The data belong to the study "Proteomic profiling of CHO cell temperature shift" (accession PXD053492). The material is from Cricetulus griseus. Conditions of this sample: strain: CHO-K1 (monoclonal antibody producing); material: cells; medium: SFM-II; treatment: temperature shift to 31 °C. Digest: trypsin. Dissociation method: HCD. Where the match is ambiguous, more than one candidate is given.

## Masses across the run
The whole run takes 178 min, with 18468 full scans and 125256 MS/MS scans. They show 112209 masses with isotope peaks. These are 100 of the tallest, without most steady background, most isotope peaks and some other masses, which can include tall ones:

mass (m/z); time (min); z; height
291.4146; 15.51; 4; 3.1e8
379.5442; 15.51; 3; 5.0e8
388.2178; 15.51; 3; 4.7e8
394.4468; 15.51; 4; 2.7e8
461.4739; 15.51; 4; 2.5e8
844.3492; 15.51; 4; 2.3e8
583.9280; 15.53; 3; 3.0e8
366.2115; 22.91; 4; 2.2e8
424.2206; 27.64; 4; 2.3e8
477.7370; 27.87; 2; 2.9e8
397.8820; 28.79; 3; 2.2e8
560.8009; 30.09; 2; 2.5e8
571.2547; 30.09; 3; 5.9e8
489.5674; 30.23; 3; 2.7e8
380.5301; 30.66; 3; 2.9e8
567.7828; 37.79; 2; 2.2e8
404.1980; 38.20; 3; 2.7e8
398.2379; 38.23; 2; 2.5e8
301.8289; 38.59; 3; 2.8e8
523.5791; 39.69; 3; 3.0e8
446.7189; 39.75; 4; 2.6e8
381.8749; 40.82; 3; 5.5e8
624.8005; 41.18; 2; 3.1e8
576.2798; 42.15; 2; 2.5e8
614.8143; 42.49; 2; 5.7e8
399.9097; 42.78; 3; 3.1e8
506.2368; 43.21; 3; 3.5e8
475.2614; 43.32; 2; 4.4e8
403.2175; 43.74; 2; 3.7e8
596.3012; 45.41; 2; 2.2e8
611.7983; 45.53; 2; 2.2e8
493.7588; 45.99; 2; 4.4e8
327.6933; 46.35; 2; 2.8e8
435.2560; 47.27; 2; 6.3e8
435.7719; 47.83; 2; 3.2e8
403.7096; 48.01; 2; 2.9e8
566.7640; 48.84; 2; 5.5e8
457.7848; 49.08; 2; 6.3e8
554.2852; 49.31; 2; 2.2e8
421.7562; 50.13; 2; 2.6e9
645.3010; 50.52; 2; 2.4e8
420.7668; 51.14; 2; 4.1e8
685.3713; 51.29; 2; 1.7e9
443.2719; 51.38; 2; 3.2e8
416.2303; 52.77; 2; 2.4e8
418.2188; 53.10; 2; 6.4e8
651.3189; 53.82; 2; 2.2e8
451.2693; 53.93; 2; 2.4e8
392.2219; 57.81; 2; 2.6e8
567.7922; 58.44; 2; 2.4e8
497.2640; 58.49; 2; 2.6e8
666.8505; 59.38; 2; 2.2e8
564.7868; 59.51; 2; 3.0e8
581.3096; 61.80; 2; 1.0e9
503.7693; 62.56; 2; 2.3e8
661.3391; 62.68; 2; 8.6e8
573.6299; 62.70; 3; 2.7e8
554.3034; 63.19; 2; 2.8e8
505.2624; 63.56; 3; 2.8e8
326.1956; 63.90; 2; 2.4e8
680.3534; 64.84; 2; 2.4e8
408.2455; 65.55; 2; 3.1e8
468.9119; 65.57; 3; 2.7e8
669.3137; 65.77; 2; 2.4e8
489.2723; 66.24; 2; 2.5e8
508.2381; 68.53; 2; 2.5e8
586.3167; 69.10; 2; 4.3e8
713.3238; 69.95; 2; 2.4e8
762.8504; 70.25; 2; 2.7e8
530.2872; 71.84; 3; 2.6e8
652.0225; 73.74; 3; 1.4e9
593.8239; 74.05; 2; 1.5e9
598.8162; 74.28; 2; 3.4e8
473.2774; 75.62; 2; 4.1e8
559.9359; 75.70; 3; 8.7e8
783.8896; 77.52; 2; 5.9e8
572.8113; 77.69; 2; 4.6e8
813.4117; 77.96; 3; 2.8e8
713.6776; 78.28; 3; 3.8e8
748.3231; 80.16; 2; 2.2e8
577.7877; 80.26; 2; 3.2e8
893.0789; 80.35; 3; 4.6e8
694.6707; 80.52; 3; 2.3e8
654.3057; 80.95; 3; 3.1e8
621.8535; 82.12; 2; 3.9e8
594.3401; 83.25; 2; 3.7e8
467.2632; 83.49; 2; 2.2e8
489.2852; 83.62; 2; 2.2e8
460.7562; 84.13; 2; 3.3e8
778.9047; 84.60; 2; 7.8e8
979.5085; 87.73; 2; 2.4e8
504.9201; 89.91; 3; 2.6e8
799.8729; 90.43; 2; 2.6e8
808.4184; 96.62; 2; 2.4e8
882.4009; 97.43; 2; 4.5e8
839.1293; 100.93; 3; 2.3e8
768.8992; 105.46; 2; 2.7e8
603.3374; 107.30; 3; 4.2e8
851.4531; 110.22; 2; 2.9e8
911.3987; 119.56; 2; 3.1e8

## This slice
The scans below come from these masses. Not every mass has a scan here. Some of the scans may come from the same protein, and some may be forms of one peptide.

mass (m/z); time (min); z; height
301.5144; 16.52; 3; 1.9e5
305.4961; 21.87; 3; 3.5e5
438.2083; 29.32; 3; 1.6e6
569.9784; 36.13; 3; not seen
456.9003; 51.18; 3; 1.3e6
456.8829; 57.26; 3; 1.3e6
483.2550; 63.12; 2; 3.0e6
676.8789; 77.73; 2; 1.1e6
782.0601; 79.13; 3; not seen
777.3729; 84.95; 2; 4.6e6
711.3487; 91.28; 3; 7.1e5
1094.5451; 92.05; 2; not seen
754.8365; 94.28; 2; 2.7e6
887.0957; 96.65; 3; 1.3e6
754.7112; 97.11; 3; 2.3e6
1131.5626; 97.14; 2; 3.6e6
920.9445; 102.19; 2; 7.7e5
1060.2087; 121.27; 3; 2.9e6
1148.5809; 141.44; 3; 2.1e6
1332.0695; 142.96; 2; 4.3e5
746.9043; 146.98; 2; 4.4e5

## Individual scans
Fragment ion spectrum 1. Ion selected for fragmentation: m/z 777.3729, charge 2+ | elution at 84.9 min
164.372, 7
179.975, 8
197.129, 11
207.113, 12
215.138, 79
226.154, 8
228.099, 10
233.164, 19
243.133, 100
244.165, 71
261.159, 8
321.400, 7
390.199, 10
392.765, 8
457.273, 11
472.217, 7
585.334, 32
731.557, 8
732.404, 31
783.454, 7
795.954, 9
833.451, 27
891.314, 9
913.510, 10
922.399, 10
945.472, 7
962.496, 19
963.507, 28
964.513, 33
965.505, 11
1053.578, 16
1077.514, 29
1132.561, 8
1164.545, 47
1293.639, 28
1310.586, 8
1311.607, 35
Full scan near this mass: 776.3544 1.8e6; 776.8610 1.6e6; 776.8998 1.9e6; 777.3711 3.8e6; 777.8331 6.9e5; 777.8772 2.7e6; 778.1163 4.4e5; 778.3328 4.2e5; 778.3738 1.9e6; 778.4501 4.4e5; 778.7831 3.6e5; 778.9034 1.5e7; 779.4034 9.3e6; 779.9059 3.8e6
Peak annotations: internal VP (197.129) | a2+ (215.138) | y2-H2O+ (226.154) | b2+ (243.133) | y2+ (244.165) | b3+ (390.199) | y4+ (457.273) | y6+ (585.334) | y7+ (732.404) | y8+ (833.451) | y9-NH3+ (945.472) | y9+ (962.496) | y10+ (1077.514) | y11+ (1164.545) | b12+ (1310.586) | y12+ (1311.607)
Best hit: LEFSDETFGANVPK (prob. 99%)

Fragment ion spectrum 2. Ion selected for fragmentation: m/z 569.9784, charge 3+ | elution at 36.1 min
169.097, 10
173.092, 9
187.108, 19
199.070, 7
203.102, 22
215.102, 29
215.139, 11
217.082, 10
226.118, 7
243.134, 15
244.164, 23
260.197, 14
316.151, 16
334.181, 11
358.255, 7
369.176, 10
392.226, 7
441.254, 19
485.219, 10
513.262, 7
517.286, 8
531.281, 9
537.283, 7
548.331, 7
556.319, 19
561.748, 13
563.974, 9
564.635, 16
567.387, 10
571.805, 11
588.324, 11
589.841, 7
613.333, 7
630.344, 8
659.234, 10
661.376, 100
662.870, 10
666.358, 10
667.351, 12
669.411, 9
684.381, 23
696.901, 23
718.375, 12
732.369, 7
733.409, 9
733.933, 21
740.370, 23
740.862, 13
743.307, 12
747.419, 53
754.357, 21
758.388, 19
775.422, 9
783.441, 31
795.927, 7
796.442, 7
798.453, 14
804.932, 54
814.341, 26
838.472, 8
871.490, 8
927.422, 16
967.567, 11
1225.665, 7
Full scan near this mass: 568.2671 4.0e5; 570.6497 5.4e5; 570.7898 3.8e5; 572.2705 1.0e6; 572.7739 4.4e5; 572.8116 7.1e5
Peak annotations: a2+ (187.108) | b2+ (215.102) | y2+ (260.197) | b3+ (316.151) | b4-H2O+ (369.176) | y9++ (548.331) | parent-H2O+++ (563.974) | y11++ (661.376) | y12++ (696.901) | y13++ (747.419) | y14-H2O++ (795.927) | y14++ (804.932) | y8+ (967.567)
Best hit: VDTAPEKPREEPVLK (prob. 99%)

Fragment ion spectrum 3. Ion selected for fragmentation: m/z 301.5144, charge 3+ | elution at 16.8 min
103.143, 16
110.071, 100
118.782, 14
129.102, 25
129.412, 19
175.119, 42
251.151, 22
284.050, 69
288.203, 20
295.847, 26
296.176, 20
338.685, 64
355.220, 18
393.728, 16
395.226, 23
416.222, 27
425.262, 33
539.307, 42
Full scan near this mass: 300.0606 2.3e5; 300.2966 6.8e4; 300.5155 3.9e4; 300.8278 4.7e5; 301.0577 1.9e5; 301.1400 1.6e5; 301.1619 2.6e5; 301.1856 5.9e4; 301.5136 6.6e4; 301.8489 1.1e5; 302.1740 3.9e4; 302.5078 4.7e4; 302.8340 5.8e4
Peak annotations: H immonium (110.071) | y1+ (175.119) | internal LH (251.151) | y2+ (288.203) | y5++ (338.685) | y6++ (395.226) | y3+ (425.262) | y4+ (539.307)
Best hit: LLHNHLR (prob. 99%)

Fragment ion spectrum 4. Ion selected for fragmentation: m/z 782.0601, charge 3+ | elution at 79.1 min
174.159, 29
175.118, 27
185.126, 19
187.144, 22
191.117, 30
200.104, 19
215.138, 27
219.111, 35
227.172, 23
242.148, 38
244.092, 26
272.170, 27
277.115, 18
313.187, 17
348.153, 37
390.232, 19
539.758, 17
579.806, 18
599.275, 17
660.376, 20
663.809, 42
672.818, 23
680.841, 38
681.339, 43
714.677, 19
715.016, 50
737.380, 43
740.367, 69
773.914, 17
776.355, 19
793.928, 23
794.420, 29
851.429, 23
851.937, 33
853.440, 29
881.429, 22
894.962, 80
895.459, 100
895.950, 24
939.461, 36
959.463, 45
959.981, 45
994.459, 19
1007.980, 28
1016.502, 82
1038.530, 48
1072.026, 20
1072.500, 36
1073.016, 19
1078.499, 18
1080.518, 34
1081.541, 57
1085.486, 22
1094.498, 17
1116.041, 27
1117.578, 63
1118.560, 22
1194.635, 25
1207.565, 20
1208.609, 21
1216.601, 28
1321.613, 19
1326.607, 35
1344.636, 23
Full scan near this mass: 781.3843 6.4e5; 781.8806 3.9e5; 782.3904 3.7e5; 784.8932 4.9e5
Peak annotations: y1+ (175.118) | b2+ (185.126) | b3+ (313.187) | y10++ (579.806) | y12++ (680.841) | y12++ iso1 (681.339) | y13++ (737.380) | y14++ (793.928) | y15++ (851.429) | y15++ iso1 (851.937) | y16++ (894.962) | y16++ iso1 (895.459) | y17++ (959.463) | y18-NH3++ (1007.980) | y18++ (1016.502) | y19-NH3++ (1072.026) | y19++ (1080.518) | y20++ (1116.041)
Best hit: IAQNESDLISDEAQSDLALRR (prob. 99%)

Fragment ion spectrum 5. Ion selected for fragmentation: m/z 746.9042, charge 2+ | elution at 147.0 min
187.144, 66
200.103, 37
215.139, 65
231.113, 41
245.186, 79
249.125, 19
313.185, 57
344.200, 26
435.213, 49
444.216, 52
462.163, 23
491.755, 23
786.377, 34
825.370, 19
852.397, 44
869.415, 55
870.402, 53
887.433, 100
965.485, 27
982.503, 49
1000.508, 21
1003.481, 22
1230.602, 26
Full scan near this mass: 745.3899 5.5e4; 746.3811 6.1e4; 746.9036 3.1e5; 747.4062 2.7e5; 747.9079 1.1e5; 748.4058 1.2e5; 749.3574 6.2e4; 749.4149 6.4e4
Peak annotations: internal TL-CO (187.144) | b2+ (200.103) | internal TL (215.139) | internal FT-H2O (231.113) | y2+ (245.186) | internal FT (249.125) | b3+ (313.185) | internal DMNT (462.163) | b7+ (786.377) | b8-H2O+ (869.415) | b8-NH3+ (870.402) | b8+ (887.433) | b9-H2O+ (982.503) | b9+ (1000.508) | b11-H2O+ (1230.602)
Best hit: QALIDMNTLFTLL (prob. 99%)

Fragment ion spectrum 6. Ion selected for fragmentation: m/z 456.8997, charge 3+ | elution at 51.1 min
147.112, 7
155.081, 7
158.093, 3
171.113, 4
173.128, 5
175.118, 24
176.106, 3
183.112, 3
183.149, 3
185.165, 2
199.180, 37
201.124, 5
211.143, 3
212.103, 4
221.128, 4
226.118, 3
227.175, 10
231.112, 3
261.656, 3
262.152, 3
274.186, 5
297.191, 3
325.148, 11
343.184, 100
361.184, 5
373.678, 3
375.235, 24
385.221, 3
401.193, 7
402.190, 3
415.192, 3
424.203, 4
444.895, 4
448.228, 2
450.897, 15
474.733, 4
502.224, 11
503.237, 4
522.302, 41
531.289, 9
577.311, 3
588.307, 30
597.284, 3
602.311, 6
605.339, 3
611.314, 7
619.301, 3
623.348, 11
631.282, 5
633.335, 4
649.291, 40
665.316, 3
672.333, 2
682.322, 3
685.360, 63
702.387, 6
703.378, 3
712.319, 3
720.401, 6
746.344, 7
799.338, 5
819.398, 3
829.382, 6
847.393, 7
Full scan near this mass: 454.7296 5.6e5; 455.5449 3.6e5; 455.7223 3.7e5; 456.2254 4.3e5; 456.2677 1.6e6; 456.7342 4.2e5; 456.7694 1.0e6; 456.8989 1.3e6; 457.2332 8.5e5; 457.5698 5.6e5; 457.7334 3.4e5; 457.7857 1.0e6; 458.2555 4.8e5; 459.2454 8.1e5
Peak annotations: y1-NH3+ (158.093) | y1+ (175.118) | a2+ (221.128) | b2-H2O+ (231.112) | y4++ (261.656) | y2+ (274.186) | b5++ (325.148) | b6++ (373.678) | y3+ (375.235) | b7-H2O++ (415.192) | b7++ (424.203) | parent-H2O+++ (450.897) | internal TRED (502.224) | y4+ (522.302) | y10-H2O++ (602.311) | y5-H2O+ (605.339) | y10++ (611.314) | y5+ (623.348) | b5-H2O+ (631.282) | b5+ (649.291) | y6-H2O+ (702.387) | y6-NH3+ (703.378) | y6+ (720.401) | b6+ (746.344) | a7+ (819.398) | b7-H2O+ (829.382) | b7+ (847.393)
Best hit: FTREDPTFTVR (prob. 99%)

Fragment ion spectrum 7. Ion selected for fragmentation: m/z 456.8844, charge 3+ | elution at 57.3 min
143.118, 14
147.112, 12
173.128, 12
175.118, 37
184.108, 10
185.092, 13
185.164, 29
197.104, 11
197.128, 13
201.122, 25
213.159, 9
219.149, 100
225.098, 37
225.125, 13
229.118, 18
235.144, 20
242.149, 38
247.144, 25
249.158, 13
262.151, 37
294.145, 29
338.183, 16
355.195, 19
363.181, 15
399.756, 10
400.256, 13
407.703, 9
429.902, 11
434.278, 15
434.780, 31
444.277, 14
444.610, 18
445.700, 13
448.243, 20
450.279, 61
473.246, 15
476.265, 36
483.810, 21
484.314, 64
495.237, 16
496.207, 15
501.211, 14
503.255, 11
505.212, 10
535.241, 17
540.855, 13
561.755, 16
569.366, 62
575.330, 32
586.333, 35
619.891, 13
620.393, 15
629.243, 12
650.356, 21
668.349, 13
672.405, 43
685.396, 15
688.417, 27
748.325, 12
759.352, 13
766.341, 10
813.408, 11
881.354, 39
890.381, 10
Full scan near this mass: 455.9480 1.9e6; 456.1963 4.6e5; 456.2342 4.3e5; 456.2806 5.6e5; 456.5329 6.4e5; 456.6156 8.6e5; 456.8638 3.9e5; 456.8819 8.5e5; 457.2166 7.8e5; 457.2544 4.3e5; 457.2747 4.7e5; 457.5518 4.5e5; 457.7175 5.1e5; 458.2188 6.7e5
Peak annotations: a2+ (219.149) | b2+ (247.144) | y9-H2O++ (496.207) | y4+ (501.211) | b9++ (503.255) | y9++ (505.212) | y10++ (561.755) | y7-H2O+ (748.325) | y7+ (766.341) | y8+ (881.354)
Best hit: FVLQDGAHHMVD (prob. 80%)

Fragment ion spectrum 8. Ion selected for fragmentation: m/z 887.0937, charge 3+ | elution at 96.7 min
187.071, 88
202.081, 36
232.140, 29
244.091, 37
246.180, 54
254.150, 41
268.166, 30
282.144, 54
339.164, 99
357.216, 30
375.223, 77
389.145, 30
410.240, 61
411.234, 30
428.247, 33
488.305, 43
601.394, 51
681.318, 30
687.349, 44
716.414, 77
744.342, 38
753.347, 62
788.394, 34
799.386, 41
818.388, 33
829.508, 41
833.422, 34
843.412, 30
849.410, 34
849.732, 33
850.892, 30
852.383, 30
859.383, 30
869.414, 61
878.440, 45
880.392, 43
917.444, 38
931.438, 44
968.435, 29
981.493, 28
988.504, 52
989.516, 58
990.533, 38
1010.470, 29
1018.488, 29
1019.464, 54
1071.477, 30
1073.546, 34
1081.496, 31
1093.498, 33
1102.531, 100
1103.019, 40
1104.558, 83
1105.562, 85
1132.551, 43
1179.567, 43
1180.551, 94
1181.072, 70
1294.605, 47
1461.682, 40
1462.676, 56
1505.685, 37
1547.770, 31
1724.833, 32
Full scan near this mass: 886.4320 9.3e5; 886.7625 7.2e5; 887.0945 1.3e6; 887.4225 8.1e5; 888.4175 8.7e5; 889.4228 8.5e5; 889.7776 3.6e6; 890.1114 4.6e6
Peak annotations: b2+ (187.071) | y2+ (246.180) | b3-H2O+ (282.144) | b4-H2O+ (339.164) | y3-H2O+ (357.216) | y3+ (375.223) | internal DC[+57.0215]I (389.145) | y4+ (488.305) | y5+ (601.394) | b7-H2O+ (681.318) | y6+ (716.414) | y7+ (829.508) | b9-H2O+ (917.444) | b10-NH3+ (1081.496) | y18-NH3++ (1093.498) | y9+ (1104.558) | y9+ iso1 (1105.562) | b11-H2O+ (1179.567) | b11-NH3+ (1180.551) | b12-H2O+ (1294.605) | y12+ (1461.682) | y12+ iso1 (1462.676)
Best hit: EGLGVNEVHYVDNQDC[+57.0215]IDLIEVK selected as M+1 (prob. 35%); else EGLGVNEVHYVDN[+0.9840]QDC[+57.0215]IDLIEVK (prob. 35%); else EGLGVNEVHYVDNQ[+0.9840]DC[+57.0215]IDLIEVK (prob. 15%)

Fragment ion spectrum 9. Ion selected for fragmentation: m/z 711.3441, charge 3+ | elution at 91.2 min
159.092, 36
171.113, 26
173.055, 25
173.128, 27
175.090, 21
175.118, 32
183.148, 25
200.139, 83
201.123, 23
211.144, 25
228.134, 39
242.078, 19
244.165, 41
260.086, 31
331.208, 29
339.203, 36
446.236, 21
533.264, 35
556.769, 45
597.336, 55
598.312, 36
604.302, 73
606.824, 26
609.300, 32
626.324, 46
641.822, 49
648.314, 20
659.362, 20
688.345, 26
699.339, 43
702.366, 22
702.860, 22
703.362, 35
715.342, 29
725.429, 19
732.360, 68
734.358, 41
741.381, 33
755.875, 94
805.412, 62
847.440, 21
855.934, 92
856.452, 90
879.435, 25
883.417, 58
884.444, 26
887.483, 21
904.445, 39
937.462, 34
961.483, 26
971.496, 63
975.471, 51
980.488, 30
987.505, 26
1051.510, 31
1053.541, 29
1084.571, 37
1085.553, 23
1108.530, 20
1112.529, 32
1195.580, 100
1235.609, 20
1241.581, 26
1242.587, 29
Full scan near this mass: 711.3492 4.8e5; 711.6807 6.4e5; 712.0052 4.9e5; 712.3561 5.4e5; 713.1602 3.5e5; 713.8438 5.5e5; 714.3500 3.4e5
Peak annotations: b2+ (171.113) | y1+ (175.118) | y3+ (331.208) | y4+ (446.236) | y5+ (533.264) | y6+ (604.302) | y7-NH3+ (715.342) | y7+ (732.360) | b14-H2O++ (755.875) | y8+ (879.435) | b8+ (883.417) | b9+ (980.488) | b10+ (1051.510) | b12-H2O+ (1235.609)
Best hit: AVVDVHFDPATTFQASDVGR (prob. 90%)

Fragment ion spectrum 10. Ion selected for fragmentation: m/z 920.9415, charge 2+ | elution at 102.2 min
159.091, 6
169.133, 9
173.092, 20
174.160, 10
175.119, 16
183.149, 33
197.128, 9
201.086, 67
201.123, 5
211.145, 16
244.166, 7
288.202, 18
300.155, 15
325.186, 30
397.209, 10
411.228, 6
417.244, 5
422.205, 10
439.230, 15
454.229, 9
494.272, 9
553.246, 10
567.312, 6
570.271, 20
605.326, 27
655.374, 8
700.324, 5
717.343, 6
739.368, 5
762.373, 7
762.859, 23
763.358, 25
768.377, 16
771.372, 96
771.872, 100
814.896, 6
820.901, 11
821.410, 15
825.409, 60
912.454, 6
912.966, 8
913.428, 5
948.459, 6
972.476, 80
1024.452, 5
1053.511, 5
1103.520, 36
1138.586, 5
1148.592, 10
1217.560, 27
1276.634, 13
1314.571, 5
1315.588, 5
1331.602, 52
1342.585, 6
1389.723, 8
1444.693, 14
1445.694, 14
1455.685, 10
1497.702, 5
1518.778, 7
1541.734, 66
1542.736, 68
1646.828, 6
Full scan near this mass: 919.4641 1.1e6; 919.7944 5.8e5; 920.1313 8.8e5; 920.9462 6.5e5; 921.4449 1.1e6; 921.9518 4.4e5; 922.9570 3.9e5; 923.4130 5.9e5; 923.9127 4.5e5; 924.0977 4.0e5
Peak annotations: internal VP-CO (169.133) | a2+ (173.092) | y1+ (175.119) | internal PL-CO (183.149) | internal VP (197.128) | b2+ (201.086) | internal PL (211.145) | y2+ (288.202) | b3+ (300.155) | internal PLN (325.186) | b4+ (397.209) | y3+ (417.244) | internal PLNN (439.230) | internal PLNNM (570.271) | y5+ (605.326) | y13-H2O++ (762.373) | y13-NH3++ (762.859) | y13-NH3++ iso1 (763.358) | y13++ (771.372) | y13++ iso1 (771.872) | y14++ (820.901) | y14++ iso1 (821.410) | y7+ (825.409) | y8+ (972.476) | y9+ (1103.520) | y10+ (1217.560) | y11-NH3+ (1314.571) | y11+ (1331.602) | y12+ (1444.693) | y12+ iso1 (1445.694) | y13+ (1541.734) | y13+ iso1 (1542.736)
Best hit: AEVPLNNMFGYSTELR (prob. 99%)

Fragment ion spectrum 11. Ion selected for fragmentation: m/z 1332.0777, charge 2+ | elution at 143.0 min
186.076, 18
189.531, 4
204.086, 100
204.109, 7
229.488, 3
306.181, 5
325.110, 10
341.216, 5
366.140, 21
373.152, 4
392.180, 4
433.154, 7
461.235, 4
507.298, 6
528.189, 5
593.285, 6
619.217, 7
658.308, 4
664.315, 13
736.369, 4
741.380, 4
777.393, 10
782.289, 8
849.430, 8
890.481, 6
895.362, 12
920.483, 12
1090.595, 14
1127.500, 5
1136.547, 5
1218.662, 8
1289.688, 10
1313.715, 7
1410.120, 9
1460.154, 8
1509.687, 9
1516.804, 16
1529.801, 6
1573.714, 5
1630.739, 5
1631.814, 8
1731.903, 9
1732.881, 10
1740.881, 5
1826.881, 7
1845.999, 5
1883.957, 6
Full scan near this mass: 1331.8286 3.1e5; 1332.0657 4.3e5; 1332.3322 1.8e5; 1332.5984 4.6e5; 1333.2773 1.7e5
Peak annotations: -
Best hit: none found

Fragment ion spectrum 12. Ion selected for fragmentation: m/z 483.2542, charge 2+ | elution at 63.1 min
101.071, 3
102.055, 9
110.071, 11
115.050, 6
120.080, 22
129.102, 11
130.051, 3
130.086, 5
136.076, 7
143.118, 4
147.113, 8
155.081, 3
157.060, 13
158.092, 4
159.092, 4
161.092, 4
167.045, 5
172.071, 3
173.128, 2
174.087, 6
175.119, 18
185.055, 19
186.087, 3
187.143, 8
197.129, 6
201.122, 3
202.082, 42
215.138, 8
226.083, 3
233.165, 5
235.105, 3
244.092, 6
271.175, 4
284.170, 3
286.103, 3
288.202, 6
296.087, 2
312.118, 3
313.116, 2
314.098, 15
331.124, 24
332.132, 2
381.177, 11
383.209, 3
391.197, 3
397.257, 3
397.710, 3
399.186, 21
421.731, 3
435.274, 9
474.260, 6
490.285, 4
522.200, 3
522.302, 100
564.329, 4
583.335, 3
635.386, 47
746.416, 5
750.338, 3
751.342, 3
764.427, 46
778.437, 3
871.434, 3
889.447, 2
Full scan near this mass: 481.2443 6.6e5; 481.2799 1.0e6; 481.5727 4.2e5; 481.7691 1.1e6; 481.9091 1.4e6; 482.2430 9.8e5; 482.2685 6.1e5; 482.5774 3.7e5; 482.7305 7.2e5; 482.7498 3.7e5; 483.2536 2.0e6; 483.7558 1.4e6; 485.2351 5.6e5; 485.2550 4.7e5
Peak annotations: E immonium (102.055) | F immonium (120.080) | y1-NH3+ (158.092) | internal IS-CO (173.128) | a2+ (174.087) | y1+ (175.119) | b2-NH3+ (185.055) | internal IS (201.122) | b2+ (202.082) | internal NE-H2O (226.083) | internal SF (235.105) | internal NE (244.092) | y2-NH3+ (271.175) | y2+ (288.202) | b3-H2O+ (313.116) | b3-NH3+ (314.098) | b3+ (331.124) | y3+ (435.274) | y4+ (522.302) | y5+ (635.386) | y6-H2O+ (746.416) | y6+ (764.427)
Best hit: SNEISFIR (prob. 99%)

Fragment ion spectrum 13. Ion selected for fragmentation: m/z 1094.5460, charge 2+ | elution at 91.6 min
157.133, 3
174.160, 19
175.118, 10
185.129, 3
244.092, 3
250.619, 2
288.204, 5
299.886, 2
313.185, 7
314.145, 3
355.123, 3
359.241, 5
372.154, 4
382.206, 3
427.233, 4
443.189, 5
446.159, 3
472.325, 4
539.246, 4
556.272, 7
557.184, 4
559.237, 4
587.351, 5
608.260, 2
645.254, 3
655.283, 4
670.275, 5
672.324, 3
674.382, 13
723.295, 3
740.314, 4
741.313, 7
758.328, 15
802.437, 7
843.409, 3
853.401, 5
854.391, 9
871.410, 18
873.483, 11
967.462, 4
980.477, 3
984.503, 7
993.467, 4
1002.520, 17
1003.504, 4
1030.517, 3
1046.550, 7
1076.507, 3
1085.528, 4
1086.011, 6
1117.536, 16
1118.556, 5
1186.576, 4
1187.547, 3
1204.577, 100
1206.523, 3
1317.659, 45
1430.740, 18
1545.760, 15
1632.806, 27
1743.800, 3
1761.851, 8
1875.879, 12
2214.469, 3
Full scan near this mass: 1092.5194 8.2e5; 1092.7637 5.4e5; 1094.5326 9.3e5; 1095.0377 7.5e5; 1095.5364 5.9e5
Relative to scan 4, the neutral mass is about 156.08 Da lighter. Shared peaks include that scan's b2+, b3+ and y1+.
Peak annotations: a2+ (157.133) | y1+ (175.118) | b2+ (185.129) | internal NE (244.092) | y2+ (288.204) | b3+ (313.185) | internal AQN (314.145) | y3+ (359.241) | b4+ (427.233) | internal AQNE (443.189) | y4+ (472.325) | b5-NH3+ (539.246) | b5+ (556.272) | y5+ (587.351) | y6+ (674.382) | b7-H2O+ (740.314) | b7-NH3+ (741.313) | b7+ (758.328) | y7+ (802.437) | b8-H2O+ (853.401) | b8-NH3+ (854.391) | b8+ (871.410) | y8+ (873.483) | b9-NH3+ (967.462) | b9+ (984.503) | y18-H2O++ (993.467) | y9+ (1002.520) | parent-H2O++ (1085.528) | parent-NH3++ (1086.011) | y10+ (1117.536) | b11+ (1186.576) | y11-NH3+ (1187.547) | y11+ (1204.577) | y12+ (1317.659) | y13+ (1430.740) | y14+ (1545.760) | y15+ (1632.806) | y16+ (1761.851) | y17+ (1875.879)
Best hit: IAQNESDLISDEAQSDLALR (prob. 90%)

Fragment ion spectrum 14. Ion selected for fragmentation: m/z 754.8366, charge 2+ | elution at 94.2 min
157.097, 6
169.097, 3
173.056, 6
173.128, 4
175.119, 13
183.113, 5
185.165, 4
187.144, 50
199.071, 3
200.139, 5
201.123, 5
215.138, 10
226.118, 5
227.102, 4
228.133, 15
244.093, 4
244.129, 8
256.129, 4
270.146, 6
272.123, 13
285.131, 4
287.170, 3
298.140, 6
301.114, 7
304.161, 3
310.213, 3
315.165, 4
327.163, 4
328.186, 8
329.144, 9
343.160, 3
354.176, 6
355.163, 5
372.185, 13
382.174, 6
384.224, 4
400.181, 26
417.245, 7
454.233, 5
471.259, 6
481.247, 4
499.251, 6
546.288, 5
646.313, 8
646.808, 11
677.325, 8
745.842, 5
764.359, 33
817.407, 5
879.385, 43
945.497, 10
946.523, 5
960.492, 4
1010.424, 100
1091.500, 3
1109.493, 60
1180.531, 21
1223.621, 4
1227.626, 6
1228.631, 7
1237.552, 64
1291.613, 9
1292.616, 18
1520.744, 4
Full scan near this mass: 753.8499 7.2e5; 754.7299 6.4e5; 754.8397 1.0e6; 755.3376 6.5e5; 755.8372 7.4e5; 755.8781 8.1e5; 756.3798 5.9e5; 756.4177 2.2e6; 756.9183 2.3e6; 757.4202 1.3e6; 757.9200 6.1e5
Peak annotations: internal GV (157.097) | b2+ (173.056) | y1+ (175.119) | internal VGA (228.133) | a3+ (244.129) | b3+ (272.123) | y2+ (304.161) | b4+ (329.144) | a5+ (372.185) | b5-H2O+ (382.174) | b5+ (400.181) | y3+ (417.245) | a6+ (471.259) | b6+ (499.251) | y4+ (546.288) | y5+ (677.325) | y6+ (764.359) | y7+ (879.385) | y8+ (1010.424) | y9+ (1109.493) | y10+ (1180.531) | y11+ (1237.552)
Best hit: DGVGAVMDSMELER (prob. 99%)

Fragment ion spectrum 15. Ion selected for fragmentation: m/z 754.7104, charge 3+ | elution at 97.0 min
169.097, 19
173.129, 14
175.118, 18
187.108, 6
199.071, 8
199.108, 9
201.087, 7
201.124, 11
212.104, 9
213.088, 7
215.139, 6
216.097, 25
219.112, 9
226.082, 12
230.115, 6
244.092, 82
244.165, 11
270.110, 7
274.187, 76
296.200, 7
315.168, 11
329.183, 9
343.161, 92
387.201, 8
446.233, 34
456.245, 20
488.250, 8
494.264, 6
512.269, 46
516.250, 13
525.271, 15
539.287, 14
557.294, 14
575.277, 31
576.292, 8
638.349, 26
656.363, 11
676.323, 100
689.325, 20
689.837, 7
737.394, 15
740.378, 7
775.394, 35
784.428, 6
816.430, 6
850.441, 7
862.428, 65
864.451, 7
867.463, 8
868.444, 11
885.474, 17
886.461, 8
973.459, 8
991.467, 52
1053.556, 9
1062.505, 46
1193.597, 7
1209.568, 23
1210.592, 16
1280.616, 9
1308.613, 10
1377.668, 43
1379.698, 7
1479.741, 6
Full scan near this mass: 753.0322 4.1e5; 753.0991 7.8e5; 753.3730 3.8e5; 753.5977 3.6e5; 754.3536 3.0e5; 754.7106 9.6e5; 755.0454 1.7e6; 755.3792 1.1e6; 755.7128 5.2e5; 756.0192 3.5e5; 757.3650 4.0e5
Peak annotations: internal PA (169.097) | internal TV-CO (173.129) | y1+ (175.118) | internal SV (187.108) | internal TP (199.108) | internal AE (201.087) | internal TV (201.124) | internal QT-H2O (212.104) | internal IT (215.139) | a2+ (216.097) | internal AF (219.112) | b2-H2O+ (226.082) | internal QT (230.115) | b2+ (244.092) | y2+ (274.187) | a3+ (315.168) | internal TVQ (329.183) | b3+ (343.161) | internal PAFA (387.201) | y4+ (446.233) | b4+ (456.245) | b5-H2O+ (539.287) | b5+ (557.294) | y5+ (575.277) | b6-H2O+ (638.349) | b6+ (656.363) | y6+ (676.323) | y13++ (689.325) | y7+ (775.394) | b7+ (784.428) | y8+ (862.428) | b8-H2O+ (867.463) | b8-NH3+ (868.444) | b8+ (885.474) | y9-H2O+ (973.459) | y9+ (991.467) | b10+ (1053.556) | y10+ (1062.505) | y11+ (1209.568) | y12+ (1280.616) | y13+ (1377.668)
Best hit: NEVITVQTPAFAESVTEGDVR (prob. 99%)

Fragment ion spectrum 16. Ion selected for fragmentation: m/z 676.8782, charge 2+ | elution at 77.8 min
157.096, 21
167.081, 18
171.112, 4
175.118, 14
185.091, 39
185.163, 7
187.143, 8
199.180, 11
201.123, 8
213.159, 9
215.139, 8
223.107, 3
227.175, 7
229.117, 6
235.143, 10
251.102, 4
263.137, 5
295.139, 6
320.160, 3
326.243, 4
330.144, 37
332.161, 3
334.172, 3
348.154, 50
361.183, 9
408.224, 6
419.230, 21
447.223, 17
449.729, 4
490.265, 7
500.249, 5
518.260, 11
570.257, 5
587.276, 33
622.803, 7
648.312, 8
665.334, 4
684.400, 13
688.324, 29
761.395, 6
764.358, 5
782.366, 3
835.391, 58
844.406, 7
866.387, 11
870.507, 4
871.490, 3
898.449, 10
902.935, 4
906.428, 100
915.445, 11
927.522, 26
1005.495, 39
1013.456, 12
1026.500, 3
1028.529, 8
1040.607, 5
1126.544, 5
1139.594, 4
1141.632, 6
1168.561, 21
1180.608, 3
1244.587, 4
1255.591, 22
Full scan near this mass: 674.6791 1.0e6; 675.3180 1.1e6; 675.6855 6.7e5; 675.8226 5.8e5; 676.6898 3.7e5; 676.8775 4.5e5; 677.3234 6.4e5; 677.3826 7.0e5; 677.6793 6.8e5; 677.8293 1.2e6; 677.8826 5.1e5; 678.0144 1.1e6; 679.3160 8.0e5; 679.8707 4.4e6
Peak annotations: y1+ (175.118) | b4-H2O+ (295.139) | b5-H2O+ (408.224) | y6+ (684.400) | y8+ (870.507) | y9+ (927.522) | y10+ (1040.607)
Best hit: GGPTLGSVPIVAER (prob. 90%)
Probable co-eluting peptide: TILQHLSEAWR, charge 2, m/z 677.36; its peaks: b2+ (215.139) | y5+ (648.312) | y6+ (761.395) | y7+ (898.449) | y9+ (1139.594)

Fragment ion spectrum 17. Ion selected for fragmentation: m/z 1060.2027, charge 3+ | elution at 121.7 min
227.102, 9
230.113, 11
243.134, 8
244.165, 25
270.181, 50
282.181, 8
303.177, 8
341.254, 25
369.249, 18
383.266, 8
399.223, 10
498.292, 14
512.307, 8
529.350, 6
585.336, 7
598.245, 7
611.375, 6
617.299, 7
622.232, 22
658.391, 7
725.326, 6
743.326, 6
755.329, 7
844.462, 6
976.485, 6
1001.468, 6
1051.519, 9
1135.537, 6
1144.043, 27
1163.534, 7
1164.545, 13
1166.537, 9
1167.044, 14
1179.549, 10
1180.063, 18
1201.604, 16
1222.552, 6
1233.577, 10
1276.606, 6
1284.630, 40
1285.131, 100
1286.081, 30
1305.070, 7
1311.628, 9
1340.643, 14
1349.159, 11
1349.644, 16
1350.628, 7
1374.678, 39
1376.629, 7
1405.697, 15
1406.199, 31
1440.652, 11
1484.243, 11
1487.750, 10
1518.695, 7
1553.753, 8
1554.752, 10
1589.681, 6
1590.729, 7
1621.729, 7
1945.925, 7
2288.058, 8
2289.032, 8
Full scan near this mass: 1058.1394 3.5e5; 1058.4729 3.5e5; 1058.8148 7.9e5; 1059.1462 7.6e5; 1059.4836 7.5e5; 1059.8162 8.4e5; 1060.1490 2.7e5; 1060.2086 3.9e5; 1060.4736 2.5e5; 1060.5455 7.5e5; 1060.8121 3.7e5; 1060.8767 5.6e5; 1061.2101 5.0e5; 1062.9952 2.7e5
Against scan 1, the neutral mass is about 1624.86 Da heavier. Shared peaks include that scan's y2+, y6+, y11+ and y12+.
Peak annotations: y2+ (244.165) | b3+ (270.181) | internal PLA (282.181) | a4+ (341.254) | b4+ (369.249) | internal IGVL (383.266) | internal GVLE (399.223) | y6+ (585.336) | b6+ (611.375) | y20-NH3++ (1135.537) | y20++ (1144.043) | y11+ (1164.545) | y21++ (1179.549) | y23++ (1284.630) | y23++ iso1 (1285.131) | y12+ (1311.628) | y24-NH3++ (1340.643) | y24++ (1349.159) | y25++ (1405.697) | y25++ iso1 (1406.199) | y13+ (1440.652) | y14+ (1553.753) | y14+ iso1 (1554.752) | y17+ (1945.925)
Best hit: VIGVLEPLAPEDYTKLEFSDETFGANVPK (prob. 90%)

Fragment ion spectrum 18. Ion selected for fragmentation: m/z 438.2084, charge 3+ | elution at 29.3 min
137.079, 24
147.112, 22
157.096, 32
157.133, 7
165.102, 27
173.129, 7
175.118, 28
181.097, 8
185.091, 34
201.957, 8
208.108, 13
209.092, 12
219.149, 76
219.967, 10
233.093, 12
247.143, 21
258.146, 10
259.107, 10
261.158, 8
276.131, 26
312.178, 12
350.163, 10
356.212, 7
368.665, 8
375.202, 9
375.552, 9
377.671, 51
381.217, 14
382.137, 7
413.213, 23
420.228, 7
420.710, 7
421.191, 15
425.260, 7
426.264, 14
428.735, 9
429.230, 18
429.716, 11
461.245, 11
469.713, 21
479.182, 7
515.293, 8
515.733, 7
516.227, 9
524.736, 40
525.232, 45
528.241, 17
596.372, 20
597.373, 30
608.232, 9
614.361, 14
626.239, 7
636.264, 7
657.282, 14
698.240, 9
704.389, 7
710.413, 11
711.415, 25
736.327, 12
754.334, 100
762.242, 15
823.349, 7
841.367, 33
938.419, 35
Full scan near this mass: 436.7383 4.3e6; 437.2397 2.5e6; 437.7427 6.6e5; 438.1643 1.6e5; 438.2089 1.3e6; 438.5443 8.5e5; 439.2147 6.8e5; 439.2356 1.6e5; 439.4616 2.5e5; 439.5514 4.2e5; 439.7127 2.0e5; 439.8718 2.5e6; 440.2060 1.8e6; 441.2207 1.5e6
Peak annotations: y1+ (147.112) | internal PS-CO (157.096) | internal PS (185.091) | a2+ (219.149) | b2+ (247.143) | y2-H2O+ (258.146) | y6-H2O++ (368.665) | b3+ (375.202) | y6++ (377.671) | internal EDH (382.137) | y3+ (413.213) | y7++ (421.191) | y8++ (469.713) | y9-H2O++ (524.736) | y9-NH3++ (525.232) | y4+ (528.241) | internal PEDHE (608.232) | y5+ (657.282) | y6-H2O+ (736.327) | y6+ (754.334) | y7-H2O+ (823.349) | y7+ (841.367) | y8+ (938.419)
Best hit: VFQPSPEDHEK (prob. 99%)

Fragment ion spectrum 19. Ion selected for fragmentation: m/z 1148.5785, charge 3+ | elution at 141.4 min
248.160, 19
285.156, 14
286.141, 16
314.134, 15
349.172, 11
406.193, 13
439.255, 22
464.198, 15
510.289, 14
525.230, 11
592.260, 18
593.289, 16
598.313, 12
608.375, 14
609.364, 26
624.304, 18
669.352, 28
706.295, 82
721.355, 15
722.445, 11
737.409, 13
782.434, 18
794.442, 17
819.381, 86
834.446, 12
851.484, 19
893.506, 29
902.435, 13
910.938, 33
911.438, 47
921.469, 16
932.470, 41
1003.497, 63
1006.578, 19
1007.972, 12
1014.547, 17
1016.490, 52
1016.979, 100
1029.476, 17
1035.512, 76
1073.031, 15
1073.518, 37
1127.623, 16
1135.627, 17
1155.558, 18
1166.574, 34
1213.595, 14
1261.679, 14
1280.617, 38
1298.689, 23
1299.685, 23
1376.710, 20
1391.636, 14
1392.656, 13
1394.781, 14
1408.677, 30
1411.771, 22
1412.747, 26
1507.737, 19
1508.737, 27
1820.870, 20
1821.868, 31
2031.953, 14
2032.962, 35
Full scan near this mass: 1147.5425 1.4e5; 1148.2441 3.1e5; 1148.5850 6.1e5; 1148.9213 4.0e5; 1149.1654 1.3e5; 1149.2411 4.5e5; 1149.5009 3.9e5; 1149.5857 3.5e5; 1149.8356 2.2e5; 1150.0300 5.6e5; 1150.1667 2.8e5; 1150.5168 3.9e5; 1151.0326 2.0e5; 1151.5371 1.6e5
Peak annotations: b3+ (285.156) | internal DAV (286.141) | internal PSE (314.134) | y3+ (349.172) | internal PLLD (439.255) | y4+ (464.198) | internal PLLDA (510.289) | internal PNPSE (525.230) | y5+ (592.260) | b6+ (608.375) | internal PLLDAV (609.364) | y6+ (706.295) | b8+ (794.442) | y7+ (819.381) | b9+ (893.506) | y16-NH3++ (902.435) | y16++ (910.938) | y16++ iso1 (911.438) | y8+ (932.470) | y9+ (1003.497) | b10+ (1006.578) | y18-NH3++ (1007.972) | y18++ (1016.490) | y19++ (1073.031) | b11+ (1135.627) | y10+ (1166.574) | y11+ (1280.617) | b12+ (1298.689) | b12+ iso1 (1299.685) | y12-NH3+ (1391.636) | b13-NH3+ (1394.781) | y12+ (1408.677) | b13+ (1411.771) | y13+ (1507.737) | y13+ iso1 (1508.737) | y16+ (1820.870) | y16+ iso1 (1821.868) | y18+ (2031.953) | y18+ iso1 (2032.962)
Best hit: GVQPLLDAVLEYLPNPSEVQNYAILNQDDSK selected as M+1 (prob. 75%); else GVQPLLDAVLEYLPN[+0.9840]PSEVQNYAILNQDDSK (prob. 15%)

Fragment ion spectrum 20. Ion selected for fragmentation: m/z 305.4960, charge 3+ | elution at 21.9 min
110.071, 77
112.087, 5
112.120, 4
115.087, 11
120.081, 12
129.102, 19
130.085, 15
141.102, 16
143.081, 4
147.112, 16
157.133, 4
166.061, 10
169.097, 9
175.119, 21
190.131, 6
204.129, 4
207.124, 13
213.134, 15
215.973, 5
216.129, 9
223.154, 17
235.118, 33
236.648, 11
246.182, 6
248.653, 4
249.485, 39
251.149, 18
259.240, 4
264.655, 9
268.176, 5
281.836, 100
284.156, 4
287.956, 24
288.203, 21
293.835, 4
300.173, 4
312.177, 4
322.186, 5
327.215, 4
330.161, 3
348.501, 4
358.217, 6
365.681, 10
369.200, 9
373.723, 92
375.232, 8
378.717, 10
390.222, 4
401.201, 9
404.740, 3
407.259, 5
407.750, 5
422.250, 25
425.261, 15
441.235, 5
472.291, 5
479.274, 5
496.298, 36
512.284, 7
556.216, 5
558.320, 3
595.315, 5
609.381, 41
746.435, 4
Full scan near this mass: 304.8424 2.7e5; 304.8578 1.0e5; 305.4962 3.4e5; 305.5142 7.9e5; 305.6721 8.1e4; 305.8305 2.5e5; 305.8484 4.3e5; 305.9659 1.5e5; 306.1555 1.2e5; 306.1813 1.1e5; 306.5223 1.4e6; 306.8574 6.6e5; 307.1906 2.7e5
Peak annotations: H immonium (110.071) | y1-H2O+ (129.102) | y1-NH3+ (130.085) | y1+ (147.112) | a2+ (157.133) | y2+ (246.182) | y5++ (330.161) | y6++ (365.681) | y7-CH4SO++ (369.200) | y7++ (401.201) | y4+ (512.284)
Best hit: IAAM[+15.9949]HEVK (prob. 99%)

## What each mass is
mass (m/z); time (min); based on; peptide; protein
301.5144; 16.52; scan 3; LLHNHLR; Clasp2
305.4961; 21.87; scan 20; IAAM[+15.9949]HEVK; Gfm1
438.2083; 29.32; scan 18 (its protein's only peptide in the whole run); VFQPSPEDHEK; Mrpl30 (rests on one peptide)
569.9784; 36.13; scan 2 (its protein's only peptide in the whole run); VDTAPEKPREEPVLK; Nsd3 (rests on one peptide)
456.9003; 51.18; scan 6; FTREDPTFTVR; Gfm1
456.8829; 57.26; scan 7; FVLQDGAHHMVD (uncertain); Gfm1, if the peptide is right
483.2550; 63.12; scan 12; SNEISFIR; Gfm1
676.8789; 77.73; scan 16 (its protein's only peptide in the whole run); GGPTLGSVPIVAER; Mzt2b (rests on one peptide)
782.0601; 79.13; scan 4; IAQNESDLISDEAQSDLALRR; Myo6
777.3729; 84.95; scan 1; LEFSDETFGANVPK; Gfm1
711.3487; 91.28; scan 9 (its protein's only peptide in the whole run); AVVDVHFDPATTFQASDVGR; Agrn (rests on one peptide)
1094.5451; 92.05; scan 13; IAQNESDLISDEAQSDLALR; Myo6
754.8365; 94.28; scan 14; DGVGAVMDSMELER; Gfm1
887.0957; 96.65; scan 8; EGLGVNEVHYVDNQDC[+57.0215]IDLIEVK selected as M+1 (modification uncertain); Myo6
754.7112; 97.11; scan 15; NEVITVQTPAFAESVTEGDVR; Dlst
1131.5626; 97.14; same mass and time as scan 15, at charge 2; NEVITVQTPAFAESVTEGDVR; Dlst
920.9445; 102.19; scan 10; AEVPLNNMFGYSTELR; Gfm1
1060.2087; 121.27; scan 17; VIGVLEPLAPEDYTKLEFSDETFGANVPK; Gfm1
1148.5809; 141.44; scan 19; GVQPLLDAVLEYLPNPSEVQNYAILNQDDSK selected as M+1 (modification uncertain); Gfm1
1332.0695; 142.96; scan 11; unassigned; -
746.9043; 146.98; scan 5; QALIDMNTLFTLL; Abcb7

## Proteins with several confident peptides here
- Scans 1, 6, 10, 12, 14, 17, 19 and 20: 8 peptides of Elongation factor G, mitochondrial (Gfm1, G3I518). These scans cover residues 74-81, 84-97, 306-336, 473-483, 552-580, 621-628 and 689-704 of its 751 residues. Scan 7 may belong here too.
- Scans 4, 8 and 13: 3 peptides of Unconventional myosin-VI (Myo6, A0A8C2N4A8). These scans cover residues 499-521 and 1016-1036 of its 1266 residues.